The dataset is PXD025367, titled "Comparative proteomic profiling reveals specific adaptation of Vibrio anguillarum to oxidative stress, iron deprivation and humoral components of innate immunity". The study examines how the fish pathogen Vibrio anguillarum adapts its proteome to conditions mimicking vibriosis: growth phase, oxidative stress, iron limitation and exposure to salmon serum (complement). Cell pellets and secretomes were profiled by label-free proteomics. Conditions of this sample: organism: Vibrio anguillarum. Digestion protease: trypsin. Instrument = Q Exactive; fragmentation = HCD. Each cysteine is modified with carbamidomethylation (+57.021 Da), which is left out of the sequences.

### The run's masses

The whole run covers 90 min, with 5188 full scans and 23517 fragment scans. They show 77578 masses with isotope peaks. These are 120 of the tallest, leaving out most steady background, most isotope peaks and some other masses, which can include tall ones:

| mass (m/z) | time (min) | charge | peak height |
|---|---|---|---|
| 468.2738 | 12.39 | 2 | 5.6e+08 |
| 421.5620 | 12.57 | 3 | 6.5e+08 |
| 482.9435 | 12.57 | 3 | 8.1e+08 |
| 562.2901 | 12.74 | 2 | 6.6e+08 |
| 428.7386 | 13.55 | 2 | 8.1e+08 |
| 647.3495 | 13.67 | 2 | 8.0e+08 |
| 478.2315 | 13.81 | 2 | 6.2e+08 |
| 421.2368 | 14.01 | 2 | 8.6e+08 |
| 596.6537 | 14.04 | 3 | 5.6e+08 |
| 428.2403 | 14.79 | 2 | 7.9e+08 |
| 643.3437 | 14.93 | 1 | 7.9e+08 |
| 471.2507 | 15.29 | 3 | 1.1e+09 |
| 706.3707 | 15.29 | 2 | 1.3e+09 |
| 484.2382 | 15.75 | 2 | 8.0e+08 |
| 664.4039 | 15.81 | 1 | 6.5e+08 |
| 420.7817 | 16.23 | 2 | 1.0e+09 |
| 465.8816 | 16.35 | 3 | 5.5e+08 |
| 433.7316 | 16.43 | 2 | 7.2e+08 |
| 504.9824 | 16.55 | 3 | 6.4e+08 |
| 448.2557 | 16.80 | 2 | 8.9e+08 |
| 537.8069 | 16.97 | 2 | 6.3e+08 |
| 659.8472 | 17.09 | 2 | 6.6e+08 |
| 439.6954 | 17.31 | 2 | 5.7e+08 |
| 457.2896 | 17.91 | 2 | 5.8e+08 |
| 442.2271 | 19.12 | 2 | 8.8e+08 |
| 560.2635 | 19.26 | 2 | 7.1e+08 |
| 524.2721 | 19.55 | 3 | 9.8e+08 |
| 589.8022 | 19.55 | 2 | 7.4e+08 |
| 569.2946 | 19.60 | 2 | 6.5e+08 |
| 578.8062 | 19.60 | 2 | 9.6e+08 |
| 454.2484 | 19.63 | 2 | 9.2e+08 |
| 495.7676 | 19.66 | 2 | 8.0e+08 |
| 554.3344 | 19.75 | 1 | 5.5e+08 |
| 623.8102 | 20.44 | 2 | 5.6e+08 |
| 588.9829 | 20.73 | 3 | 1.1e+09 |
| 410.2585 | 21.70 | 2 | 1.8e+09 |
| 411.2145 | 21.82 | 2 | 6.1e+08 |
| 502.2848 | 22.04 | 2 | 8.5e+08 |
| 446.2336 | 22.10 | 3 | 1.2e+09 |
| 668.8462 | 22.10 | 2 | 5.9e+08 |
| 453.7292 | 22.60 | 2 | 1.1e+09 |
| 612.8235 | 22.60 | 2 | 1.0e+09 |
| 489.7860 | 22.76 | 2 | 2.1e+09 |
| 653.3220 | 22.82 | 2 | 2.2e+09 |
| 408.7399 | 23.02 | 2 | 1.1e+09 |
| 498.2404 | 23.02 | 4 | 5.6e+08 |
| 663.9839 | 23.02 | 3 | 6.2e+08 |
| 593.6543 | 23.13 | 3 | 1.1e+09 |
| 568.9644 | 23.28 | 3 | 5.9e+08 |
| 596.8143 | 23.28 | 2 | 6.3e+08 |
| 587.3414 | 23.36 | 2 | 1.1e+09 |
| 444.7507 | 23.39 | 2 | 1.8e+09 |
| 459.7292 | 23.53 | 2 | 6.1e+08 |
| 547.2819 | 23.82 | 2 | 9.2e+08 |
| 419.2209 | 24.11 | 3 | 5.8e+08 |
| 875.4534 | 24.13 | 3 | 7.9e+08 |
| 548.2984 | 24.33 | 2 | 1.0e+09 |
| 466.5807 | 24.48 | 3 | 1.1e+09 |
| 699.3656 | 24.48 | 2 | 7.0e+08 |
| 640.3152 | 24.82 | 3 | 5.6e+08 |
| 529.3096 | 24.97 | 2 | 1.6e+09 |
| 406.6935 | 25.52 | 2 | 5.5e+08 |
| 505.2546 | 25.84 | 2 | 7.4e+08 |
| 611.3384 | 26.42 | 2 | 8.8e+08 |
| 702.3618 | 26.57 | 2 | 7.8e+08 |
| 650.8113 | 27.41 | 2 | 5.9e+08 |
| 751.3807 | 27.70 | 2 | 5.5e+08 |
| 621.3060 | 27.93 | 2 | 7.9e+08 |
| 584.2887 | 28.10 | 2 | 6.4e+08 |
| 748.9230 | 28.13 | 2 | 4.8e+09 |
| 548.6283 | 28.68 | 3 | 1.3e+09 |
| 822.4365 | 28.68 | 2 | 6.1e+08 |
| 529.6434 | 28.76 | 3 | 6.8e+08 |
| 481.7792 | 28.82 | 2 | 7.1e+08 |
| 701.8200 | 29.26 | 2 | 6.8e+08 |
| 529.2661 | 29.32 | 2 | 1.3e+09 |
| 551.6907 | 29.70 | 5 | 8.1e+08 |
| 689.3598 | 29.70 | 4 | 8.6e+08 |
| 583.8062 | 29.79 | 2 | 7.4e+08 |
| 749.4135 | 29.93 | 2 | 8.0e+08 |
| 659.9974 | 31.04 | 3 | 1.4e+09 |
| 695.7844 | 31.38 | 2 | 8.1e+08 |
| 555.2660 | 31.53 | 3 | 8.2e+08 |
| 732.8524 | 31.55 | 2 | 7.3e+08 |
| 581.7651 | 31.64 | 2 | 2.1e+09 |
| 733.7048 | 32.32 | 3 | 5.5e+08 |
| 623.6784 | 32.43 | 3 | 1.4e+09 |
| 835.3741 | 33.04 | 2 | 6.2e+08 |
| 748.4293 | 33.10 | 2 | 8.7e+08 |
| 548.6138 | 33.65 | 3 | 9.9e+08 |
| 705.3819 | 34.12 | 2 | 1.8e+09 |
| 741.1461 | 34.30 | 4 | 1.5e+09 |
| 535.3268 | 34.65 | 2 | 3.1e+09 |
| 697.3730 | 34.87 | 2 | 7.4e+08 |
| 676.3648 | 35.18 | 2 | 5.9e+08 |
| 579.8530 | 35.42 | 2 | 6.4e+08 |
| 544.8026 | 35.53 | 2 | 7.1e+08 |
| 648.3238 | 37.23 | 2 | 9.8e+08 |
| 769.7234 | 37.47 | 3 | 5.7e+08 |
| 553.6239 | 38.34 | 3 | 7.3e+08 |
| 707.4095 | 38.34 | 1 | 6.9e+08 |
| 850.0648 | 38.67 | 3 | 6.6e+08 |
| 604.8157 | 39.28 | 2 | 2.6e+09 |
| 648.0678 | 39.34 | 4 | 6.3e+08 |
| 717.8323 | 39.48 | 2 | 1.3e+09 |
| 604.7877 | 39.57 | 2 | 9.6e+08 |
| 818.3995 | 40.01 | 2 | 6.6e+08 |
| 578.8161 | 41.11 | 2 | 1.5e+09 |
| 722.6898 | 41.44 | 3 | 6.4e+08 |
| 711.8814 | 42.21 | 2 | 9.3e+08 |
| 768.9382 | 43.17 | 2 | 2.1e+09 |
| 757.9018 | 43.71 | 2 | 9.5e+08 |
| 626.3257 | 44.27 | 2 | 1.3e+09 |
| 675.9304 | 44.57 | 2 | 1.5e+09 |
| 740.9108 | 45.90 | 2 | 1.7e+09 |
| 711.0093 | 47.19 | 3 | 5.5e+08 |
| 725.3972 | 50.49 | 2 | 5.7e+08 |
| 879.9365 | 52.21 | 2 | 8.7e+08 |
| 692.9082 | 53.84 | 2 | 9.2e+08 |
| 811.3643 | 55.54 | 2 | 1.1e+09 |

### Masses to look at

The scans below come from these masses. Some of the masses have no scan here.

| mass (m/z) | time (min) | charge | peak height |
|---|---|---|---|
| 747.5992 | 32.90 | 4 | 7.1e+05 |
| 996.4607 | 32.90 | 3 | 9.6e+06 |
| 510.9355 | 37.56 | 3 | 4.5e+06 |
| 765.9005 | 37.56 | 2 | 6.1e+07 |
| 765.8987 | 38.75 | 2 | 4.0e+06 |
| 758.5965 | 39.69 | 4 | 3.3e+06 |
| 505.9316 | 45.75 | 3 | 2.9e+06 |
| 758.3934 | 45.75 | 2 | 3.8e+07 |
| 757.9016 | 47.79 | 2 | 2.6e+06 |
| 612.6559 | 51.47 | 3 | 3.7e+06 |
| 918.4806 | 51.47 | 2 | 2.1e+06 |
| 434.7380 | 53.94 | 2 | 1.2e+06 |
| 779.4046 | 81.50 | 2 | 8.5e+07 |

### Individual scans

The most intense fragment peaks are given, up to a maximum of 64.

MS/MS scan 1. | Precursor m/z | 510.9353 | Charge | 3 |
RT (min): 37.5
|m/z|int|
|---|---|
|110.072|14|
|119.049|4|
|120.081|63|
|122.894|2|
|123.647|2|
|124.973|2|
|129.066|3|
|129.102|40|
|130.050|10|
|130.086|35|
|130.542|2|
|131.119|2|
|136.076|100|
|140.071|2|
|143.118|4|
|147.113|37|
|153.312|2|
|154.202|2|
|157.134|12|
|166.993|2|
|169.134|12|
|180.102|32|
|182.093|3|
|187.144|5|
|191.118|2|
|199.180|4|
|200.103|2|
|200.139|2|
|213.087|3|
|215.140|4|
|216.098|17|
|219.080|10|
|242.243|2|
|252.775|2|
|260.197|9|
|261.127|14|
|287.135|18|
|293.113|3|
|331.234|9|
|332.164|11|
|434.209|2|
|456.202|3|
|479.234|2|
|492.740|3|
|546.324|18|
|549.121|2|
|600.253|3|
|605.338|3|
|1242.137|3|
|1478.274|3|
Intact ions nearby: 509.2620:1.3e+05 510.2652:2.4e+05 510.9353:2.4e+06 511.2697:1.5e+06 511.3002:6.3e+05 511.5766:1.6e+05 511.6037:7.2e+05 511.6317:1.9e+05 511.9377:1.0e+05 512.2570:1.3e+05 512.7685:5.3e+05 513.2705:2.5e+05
Assigned peaks: 136.076: imm(Y) | 120.081: imm(F) | 129.102: y1-H2O+ | 147.113: y1+ | 130.086: y1-NH3+ | 546.324: y5+ | 287.135: internal SQA | 216.098: internal SQ | 261.127: b2+ | 332.164: b3+ | 219.080: internal M[Oxidation]A | 331.234: y3+ | 260.197: y2+ | 187.144: internal TI-CO | 215.140: internal TI | 293.113: internal YE | 479.234: b4+ | 200.103: internal QA
What it could be: {"LM[Oxidation]AFYETISQAIK": "99%"}

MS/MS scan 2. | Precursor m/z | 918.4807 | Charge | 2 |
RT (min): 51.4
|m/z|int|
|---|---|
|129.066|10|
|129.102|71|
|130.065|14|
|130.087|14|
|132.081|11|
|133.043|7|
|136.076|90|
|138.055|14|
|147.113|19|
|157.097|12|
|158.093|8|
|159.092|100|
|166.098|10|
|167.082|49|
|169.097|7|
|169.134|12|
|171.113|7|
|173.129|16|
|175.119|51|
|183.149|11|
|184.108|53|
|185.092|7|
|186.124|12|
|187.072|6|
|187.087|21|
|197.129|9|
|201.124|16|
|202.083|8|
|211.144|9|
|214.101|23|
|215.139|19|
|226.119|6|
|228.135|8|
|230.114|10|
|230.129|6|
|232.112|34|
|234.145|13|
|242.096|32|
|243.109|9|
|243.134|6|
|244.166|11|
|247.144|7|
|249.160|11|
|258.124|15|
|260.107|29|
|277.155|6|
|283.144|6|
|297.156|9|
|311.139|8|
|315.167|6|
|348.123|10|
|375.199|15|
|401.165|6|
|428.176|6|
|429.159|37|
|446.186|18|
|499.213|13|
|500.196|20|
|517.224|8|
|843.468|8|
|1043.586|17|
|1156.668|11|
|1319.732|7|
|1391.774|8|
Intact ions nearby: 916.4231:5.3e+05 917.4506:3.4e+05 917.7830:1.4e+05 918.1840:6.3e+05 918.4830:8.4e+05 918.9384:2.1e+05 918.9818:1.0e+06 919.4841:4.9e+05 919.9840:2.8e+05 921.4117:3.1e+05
Assigned peaks: 159.092: imm(W) | 136.076: imm(Y) | 175.119: y1+ | 429.159: b3-NH3+ | 232.112: a2+ | 242.096: b2-H2O+ | 260.107: b2+ | 500.196: b4-NH3+ | 215.139: internal IT | 446.186: b3+ | 1043.586: y9+ | 173.129: internal TV-CO | 201.124: internal TV | 258.124: internal WA | 375.199: y3+ | 499.213: b4-H2O+ | 1156.668: y10+ | 249.160: internal YI-CO | 243.109: internal NQ | 297.156: internal TVN-H2O | 197.129: internal IT-H2O | 843.468: y7+ | 158.093: y1-NH3+ | 517.224: b4+ | 1319.732: y11+ | 230.129: internal WA-CO | 277.155: internal YI | 428.176: b3-H2O+ | 315.167: internal TVN
What it could be: {"QMWAYITVNQLLAER": "99%"}

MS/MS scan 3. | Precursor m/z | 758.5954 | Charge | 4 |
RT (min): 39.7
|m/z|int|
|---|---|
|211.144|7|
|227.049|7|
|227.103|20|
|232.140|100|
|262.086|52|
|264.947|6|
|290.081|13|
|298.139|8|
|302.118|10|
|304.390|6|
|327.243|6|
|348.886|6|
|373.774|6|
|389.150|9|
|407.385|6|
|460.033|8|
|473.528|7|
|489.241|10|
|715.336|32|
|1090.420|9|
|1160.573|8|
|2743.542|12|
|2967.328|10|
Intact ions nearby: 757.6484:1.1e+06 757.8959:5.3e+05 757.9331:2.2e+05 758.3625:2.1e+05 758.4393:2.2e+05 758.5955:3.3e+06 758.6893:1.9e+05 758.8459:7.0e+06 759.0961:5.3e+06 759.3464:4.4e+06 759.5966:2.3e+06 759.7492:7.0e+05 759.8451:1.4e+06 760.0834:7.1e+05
Assigned peaks: 232.140: y2+ | 262.086: b2+ | 715.336: y7+ | 227.103: internal PE | 290.081: internal CE | 489.241: y5+ | 389.150: internal CEV | 298.139: internal PEA | 211.144: internal LP
What it could be: {"TCMVSGWSNHLPICEVVSCVPEAADGR": "60%"}

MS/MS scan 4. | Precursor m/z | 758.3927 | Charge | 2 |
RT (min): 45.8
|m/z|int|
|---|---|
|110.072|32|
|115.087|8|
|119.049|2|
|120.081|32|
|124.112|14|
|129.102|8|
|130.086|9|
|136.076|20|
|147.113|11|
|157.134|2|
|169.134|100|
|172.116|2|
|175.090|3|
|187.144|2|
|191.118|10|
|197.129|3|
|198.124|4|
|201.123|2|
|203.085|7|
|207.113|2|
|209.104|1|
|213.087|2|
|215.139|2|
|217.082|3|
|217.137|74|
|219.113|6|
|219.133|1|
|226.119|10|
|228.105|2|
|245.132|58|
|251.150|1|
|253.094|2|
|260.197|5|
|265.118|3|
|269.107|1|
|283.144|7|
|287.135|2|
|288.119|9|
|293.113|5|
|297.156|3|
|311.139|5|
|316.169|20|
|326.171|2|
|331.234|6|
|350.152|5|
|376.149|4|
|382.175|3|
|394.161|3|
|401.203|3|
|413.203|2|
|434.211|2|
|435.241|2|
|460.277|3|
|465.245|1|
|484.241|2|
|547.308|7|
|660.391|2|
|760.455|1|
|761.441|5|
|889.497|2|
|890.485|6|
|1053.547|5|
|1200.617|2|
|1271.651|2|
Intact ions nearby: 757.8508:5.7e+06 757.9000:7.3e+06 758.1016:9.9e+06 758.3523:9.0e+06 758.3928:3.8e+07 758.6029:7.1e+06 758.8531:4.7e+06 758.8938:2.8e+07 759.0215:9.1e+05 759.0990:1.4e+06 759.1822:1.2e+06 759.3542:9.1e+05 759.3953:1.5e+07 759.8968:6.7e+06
Against scan 1, the neutral mass is about 15.01 Da lighter. Shared peaks include scan 1's y1+, y2+ and y3+.
Assigned peaks: 217.137: a2+ | 245.132: b2+ | 120.081: imm(F) | 316.169: b3+ | 136.076: imm(Y) | 147.113: y1+ | 191.118: internal AF-CO | 130.086: y1-NH3+ | 288.119: internal SQ[Deamidated]A | 129.102: y1-H2O+ | 283.144: internal FY-CO | 547.308: y5+ | 203.085: internal MA | 219.113: internal AF | 890.485: y8+ | 331.234: y3+ | 293.113: internal YE | 761.441: y7+ | 311.139: internal FY | 1053.547: y9+ | 260.197: y2+ | 350.152: internal MAF | 376.149: internal YET-H2O | 460.277: y4+ | 175.090: internal MA-CO | 382.175: internal AFY | 394.161: internal YET | 217.082: internal SQ[Deamidated] | 401.203: internal ISQ[Deamidated]A | 197.129: internal TI-H2O | 265.118: internal YE-CO | 660.391: y6+ | 1271.651: y11+ | 215.139: internal TI | 187.144: internal TI-CO | 1200.617: y10+ | 201.123: internal IS
What it could be: {"LMAFYETISQ[Deamidated]AIK": "99%"}

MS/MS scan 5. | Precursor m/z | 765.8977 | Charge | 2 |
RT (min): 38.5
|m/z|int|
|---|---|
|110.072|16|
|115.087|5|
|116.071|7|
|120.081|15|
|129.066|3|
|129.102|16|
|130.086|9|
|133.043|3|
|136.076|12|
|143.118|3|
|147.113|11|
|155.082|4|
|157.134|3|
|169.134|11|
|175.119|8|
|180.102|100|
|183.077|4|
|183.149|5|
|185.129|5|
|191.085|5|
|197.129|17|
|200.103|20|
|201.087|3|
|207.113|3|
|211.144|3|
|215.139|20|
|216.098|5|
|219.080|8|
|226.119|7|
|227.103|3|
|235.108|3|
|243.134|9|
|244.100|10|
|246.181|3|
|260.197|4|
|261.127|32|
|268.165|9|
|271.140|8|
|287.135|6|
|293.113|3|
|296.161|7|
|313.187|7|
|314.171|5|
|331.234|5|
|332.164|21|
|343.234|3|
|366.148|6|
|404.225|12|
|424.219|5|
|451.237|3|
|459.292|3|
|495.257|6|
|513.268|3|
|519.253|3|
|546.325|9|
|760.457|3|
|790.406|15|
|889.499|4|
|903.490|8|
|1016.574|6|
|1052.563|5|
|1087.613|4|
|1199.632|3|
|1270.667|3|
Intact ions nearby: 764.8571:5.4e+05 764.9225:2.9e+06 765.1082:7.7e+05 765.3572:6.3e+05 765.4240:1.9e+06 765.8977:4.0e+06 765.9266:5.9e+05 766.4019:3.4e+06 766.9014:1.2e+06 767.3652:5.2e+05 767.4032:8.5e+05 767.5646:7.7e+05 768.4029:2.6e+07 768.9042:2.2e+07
The same neutral mass as scan 1, at another charge. The peaks in common include that scan's b2+, b3+, y1+, y2+, y3+ and y5+.
Assigned peaks: 261.127: b2+ | 332.164: b3+ | 197.129: b2-CH4SO+ | 129.102: y1-H2O+ | 120.081: imm(F) | 136.076: imm(Y) | 147.113: y1+ | 546.325: y5+ | 268.165: b3-CH4SO+ | 130.086: y1-NH3+ | 313.187: internal QAI | 287.135: internal SQA | 366.148: internal M[Oxidation]AF | 1052.563: y9+ | 331.234: y3+ | 889.499: y8+ | 260.197: y2+ | 760.457: y7+ | 1270.667: y11+ | 1199.632: y10+ | 459.292: y4+
What it could be: {"LM[Oxidation]AFYETISQAIK": "99%"}

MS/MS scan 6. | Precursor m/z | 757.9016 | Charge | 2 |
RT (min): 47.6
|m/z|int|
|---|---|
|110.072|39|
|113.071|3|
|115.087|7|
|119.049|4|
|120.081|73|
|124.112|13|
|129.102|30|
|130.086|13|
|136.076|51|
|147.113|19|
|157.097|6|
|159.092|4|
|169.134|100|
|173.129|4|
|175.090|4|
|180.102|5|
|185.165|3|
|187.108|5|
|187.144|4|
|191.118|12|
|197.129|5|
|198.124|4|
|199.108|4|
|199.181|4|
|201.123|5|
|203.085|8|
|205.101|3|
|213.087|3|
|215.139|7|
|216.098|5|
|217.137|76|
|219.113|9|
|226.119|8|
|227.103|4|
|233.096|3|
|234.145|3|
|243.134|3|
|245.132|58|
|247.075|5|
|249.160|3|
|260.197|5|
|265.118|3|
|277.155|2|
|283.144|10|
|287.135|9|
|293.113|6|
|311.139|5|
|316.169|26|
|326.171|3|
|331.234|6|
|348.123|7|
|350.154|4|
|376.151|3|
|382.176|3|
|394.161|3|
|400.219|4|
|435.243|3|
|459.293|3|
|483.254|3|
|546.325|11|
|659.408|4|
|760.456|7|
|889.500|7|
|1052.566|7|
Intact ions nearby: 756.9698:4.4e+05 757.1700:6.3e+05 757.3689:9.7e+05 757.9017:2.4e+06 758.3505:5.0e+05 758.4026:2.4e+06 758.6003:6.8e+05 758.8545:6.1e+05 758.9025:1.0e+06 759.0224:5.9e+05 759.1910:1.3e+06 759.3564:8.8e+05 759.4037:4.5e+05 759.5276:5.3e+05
Against scan 4, this peptide measures about 0.98 Da lighter. Shared peaks include that scan's b2+, b3+, y1+, y2+ and y3+. Moved by the same mass: scan 4's y4+ to 459.293, y5+ to 546.325, y6+ to 659.408, y7+ to 760.456, y8+ to 889.500.
Assigned peaks: 217.137: a2+ | 120.081: imm(F) | 245.132: b2+ | 136.076: imm(Y) | 129.102: y1-H2O+ | 316.169: b3+ | 147.113: y1+ | 130.086: y1-NH3+ | 191.118: internal AF-CO | 546.325: y5+ | 283.144: internal FY-CO | 287.135: internal SQA | 219.113: internal AF | 203.085: internal MA | 760.456: y7+ | 889.500: y8+ | 1052.566: y9+ | 215.139: internal TI | 331.234: y3+ | 293.113: internal YE | 216.098: internal SQ | 311.139: internal FY | 260.197: y2+ | 201.123: internal IS | 197.129: internal TI-H2O | 175.090: internal MA-CO | 187.144: internal TI-CO | 659.408: y6+ | 350.154: internal MAF | 400.219: internal ISQA | 173.129: internal IS-CO | 394.161: internal YET | 376.151: internal YET-H2O | 382.176: internal AFY | 265.118: internal YE-CO | 459.293: y4+
What it could be: {"LMAFYETISQAIK": "99%"}

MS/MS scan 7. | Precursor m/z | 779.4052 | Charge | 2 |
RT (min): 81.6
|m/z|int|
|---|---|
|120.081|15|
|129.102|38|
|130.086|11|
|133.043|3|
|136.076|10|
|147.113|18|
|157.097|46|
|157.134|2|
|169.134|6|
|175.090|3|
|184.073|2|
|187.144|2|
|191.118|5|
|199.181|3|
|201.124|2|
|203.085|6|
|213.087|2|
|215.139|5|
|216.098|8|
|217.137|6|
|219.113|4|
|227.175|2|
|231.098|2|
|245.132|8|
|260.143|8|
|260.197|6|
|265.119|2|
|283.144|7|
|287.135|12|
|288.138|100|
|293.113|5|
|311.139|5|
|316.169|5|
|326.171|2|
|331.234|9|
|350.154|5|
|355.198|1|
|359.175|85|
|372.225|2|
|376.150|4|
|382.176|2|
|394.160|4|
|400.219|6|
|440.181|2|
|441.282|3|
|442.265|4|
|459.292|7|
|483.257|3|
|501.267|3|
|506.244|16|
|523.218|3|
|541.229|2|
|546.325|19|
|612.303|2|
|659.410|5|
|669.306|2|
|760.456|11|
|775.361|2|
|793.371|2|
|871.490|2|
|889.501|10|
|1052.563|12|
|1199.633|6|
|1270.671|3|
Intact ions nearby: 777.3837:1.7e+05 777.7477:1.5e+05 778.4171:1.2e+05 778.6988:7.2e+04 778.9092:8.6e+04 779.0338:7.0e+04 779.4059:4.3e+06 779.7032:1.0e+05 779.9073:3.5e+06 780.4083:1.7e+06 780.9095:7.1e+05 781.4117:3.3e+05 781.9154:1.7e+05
Compared with scan 6, this peptide measures about 43.01 Da heavier. Recurring here: scan 6's y2+, y3+, y4+, y5+, y6+, y7+, y8+ and y9+. Moved by the same mass: scan 6's b2+ to 288.138, b3+ to 359.175.
Assigned peaks: 288.138: b2+ | 359.175: b3+ | 157.097: b1+ | 129.102: a1+ | 546.325: y5+ | 147.113: y1+ | 506.244: b4+ | 120.081: imm(F) | 287.135: internal SQA | 1052.563: y9+ | 760.456: y7+ | 130.086: y1-NH3+ | 889.501: y8+ | 136.076: imm(Y) | 331.234: y3+ | 216.098: internal SQ | 260.143: a2+ | 459.292: y4+ | 283.144: internal FY-CO | 1199.633: y10+ | 260.197: y2+ | 400.219: internal ISQA | 203.085: internal MA | 293.113: internal YE | 350.154: internal MAF | 659.410: y6+ | 191.118: internal AF-CO | 311.139: internal FY | 215.139: internal TI | 442.265: y4-NH3+ | 219.113: internal AF | 394.160: internal YET | 376.150: internal YET-H2O | 175.090: internal MA-CO | 1270.671: y11+ | 441.282: y4-H2O+ | 201.124: internal IS | 871.490: y8-H2O+ | 187.144: internal TI-CO | 541.229: internal FYET | 213.087: internal ET-H2O | 669.306: b5+ | 382.176: internal AFY | 265.119: internal YE-CO | 440.181: internal FYE | 231.098: internal ET
What it could be: {"[Carbamyl]-LMAFYETISQAIK": "90%"}

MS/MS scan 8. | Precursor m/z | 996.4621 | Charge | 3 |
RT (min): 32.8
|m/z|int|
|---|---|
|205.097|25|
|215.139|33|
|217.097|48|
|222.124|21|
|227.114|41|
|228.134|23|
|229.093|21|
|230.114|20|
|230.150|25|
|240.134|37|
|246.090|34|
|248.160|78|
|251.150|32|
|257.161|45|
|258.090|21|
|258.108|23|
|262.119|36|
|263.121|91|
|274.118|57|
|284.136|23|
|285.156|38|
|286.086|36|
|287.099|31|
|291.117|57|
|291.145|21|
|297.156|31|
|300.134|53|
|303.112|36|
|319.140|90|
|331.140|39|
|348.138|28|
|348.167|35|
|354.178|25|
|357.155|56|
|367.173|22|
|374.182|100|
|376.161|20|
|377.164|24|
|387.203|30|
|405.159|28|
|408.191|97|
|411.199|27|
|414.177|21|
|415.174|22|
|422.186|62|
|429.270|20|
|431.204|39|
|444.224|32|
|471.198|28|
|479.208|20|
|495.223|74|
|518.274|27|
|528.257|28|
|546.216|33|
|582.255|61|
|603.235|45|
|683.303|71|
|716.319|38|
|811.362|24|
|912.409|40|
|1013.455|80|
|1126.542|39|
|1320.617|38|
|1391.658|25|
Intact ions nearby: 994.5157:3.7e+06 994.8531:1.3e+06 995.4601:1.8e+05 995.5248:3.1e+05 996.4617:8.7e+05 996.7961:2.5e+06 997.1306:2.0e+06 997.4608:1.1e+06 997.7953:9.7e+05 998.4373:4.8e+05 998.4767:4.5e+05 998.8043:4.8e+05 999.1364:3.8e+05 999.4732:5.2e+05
Assigned peaks: 408.191: y3+ | 319.140: internal GGFG | 1013.455: y9+ | 248.160: y2+ | 495.223: y4+ | 683.303: y6+ | 582.255: y5+ | 603.235: b8-H2O+ | 912.409: y8+ | 1126.542: y10+ | 716.319: b9-H2O+ | 1320.617: y12+ | 285.156: internal GGGL | 303.112: b4+ | 262.119: internal GGF | 246.090: b3+ | 546.216: b7-H2O+ | 287.099: internal GGGD | 230.150: y2-H2O+ | 1391.658: y13+ | 811.362: y7+ | 228.134: internal GGL | 367.173: internal TAGH | 230.114: internal TAG
What it could be: {"GMGGFGGGLGSLGGGDFATAGHLTTQTSSCTK": "90%"}

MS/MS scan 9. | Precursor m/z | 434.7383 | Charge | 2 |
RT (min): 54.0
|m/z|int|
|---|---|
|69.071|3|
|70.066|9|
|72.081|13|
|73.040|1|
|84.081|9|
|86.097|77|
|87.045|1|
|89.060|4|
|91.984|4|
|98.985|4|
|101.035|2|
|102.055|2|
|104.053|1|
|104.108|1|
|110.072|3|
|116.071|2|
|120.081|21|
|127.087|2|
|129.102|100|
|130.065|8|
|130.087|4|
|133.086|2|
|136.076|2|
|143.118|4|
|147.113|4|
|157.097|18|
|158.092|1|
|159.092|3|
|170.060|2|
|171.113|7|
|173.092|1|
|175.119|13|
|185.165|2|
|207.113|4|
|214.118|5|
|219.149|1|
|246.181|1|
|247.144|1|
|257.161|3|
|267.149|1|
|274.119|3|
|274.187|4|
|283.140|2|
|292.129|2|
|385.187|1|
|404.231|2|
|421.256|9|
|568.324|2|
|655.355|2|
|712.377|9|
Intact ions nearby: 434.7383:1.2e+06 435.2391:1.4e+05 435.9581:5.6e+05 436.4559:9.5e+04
Assigned peaks: 129.102: a1+ | 86.097: imm(L/I) | 120.081: imm(F) | 157.097: b1+ | 175.119: y1+ | 72.081: imm(V) | 712.377: y6+ | 421.256: y3+ | 214.118: b2+ | 274.187: y2+ | 274.119: internal GSF-H2O | 257.161: y2-NH3+ | 404.231: y3-NH3+ | 655.355: y5+ | 568.324: y4+ | 283.140: b3-H2O+ | 292.129: internal GSF | 219.149: internal FV-CO | 158.092: y1-NH3+ | 247.144: internal FV
What it could be: {"[Carbamyl]-IGSFFVR": "90%"}

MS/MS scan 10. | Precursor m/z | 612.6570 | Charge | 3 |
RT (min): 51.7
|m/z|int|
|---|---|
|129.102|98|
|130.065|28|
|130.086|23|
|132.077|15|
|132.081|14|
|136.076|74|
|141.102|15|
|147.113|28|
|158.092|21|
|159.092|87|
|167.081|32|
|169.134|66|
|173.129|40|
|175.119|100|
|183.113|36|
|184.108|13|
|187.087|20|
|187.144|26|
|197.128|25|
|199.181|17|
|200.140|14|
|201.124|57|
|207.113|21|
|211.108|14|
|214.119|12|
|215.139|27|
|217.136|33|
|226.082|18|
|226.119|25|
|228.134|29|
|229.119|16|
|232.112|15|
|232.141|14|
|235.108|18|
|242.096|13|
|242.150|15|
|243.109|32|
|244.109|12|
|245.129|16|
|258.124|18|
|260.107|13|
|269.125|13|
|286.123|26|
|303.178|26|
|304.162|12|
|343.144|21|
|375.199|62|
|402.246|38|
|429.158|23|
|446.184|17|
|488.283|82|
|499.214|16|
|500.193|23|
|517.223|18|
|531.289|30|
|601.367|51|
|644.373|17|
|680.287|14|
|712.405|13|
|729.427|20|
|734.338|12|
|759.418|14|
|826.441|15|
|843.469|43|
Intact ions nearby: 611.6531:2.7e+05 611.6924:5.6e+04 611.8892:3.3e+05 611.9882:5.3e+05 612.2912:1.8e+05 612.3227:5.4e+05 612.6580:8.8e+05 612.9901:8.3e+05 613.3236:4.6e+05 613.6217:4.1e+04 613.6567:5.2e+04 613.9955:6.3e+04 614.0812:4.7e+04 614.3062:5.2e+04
Same neutral mass as scan 2, at another charge and at about the same time. Recurring here: that scan's b2+, b3+, b4+, y1+, y3+ and y7+.
Assigned peaks: 175.119: y1+ | 159.092: imm(W) | 488.283: y4+ | 136.076: imm(Y) | 375.199: y3+ | 201.124: internal TV | 601.367: y5+ | 843.469: y7+ | 173.129: internal TV-CO | 183.113: internal TV-H2O | 243.109: internal NQ | 215.139: internal IT | 187.144: internal IT-CO | 197.128: internal IT-H2O | 500.193: b4-NH3+ | 429.158: b3-NH3+ | 158.092: y1-NH3+ | 207.113: internal AY-CO | 729.427: y6+ | 517.223: b4+ | 235.108: internal AY | 258.124: internal WA | 446.184: b3+ | 499.214: b4-H2O+ | 232.112: a2+ | 242.150: internal QL | 826.441: y7-NH3+ | 680.287: b5+ | 260.107: b2+ | 242.096: b2-H2O+ | 712.405: y6-NH3+ | 304.162: y2+ | 214.119: internal VN
What it could be: {"QMWAYITVNQLLAER": "99%"}

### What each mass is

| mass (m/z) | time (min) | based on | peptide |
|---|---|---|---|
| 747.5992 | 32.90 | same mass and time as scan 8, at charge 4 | GMGGFGGGLGSLGGGDFATAGHLTTQTSSCTK |
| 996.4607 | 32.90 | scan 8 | GMGGFGGGLGSLGGGDFATAGHLTTQTSSCTK |
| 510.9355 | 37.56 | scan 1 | LM[Oxidation]AFYETISQAIK |
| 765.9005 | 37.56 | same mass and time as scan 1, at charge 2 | LM[Oxidation]AFYETISQAIK |
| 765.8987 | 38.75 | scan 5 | LM[Oxidation]AFYETISQAIK |
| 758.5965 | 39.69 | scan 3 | TCMVSGWSNHLPICEVVSCVPEAADGR (uncertain) |
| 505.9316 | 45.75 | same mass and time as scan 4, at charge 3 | LMAFYETISQ[Deamidated]AIK |
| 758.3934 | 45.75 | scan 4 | LMAFYETISQ[Deamidated]AIK |
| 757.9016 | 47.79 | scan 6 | LMAFYETISQAIK |
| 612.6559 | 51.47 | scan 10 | QMWAYITVNQLLAER |
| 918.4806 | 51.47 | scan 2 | QMWAYITVNQLLAER |
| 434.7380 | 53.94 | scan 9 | [Carbamyl]-IGSFFVR |
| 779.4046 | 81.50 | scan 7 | [Carbamyl]-LMAFYETISQAIK |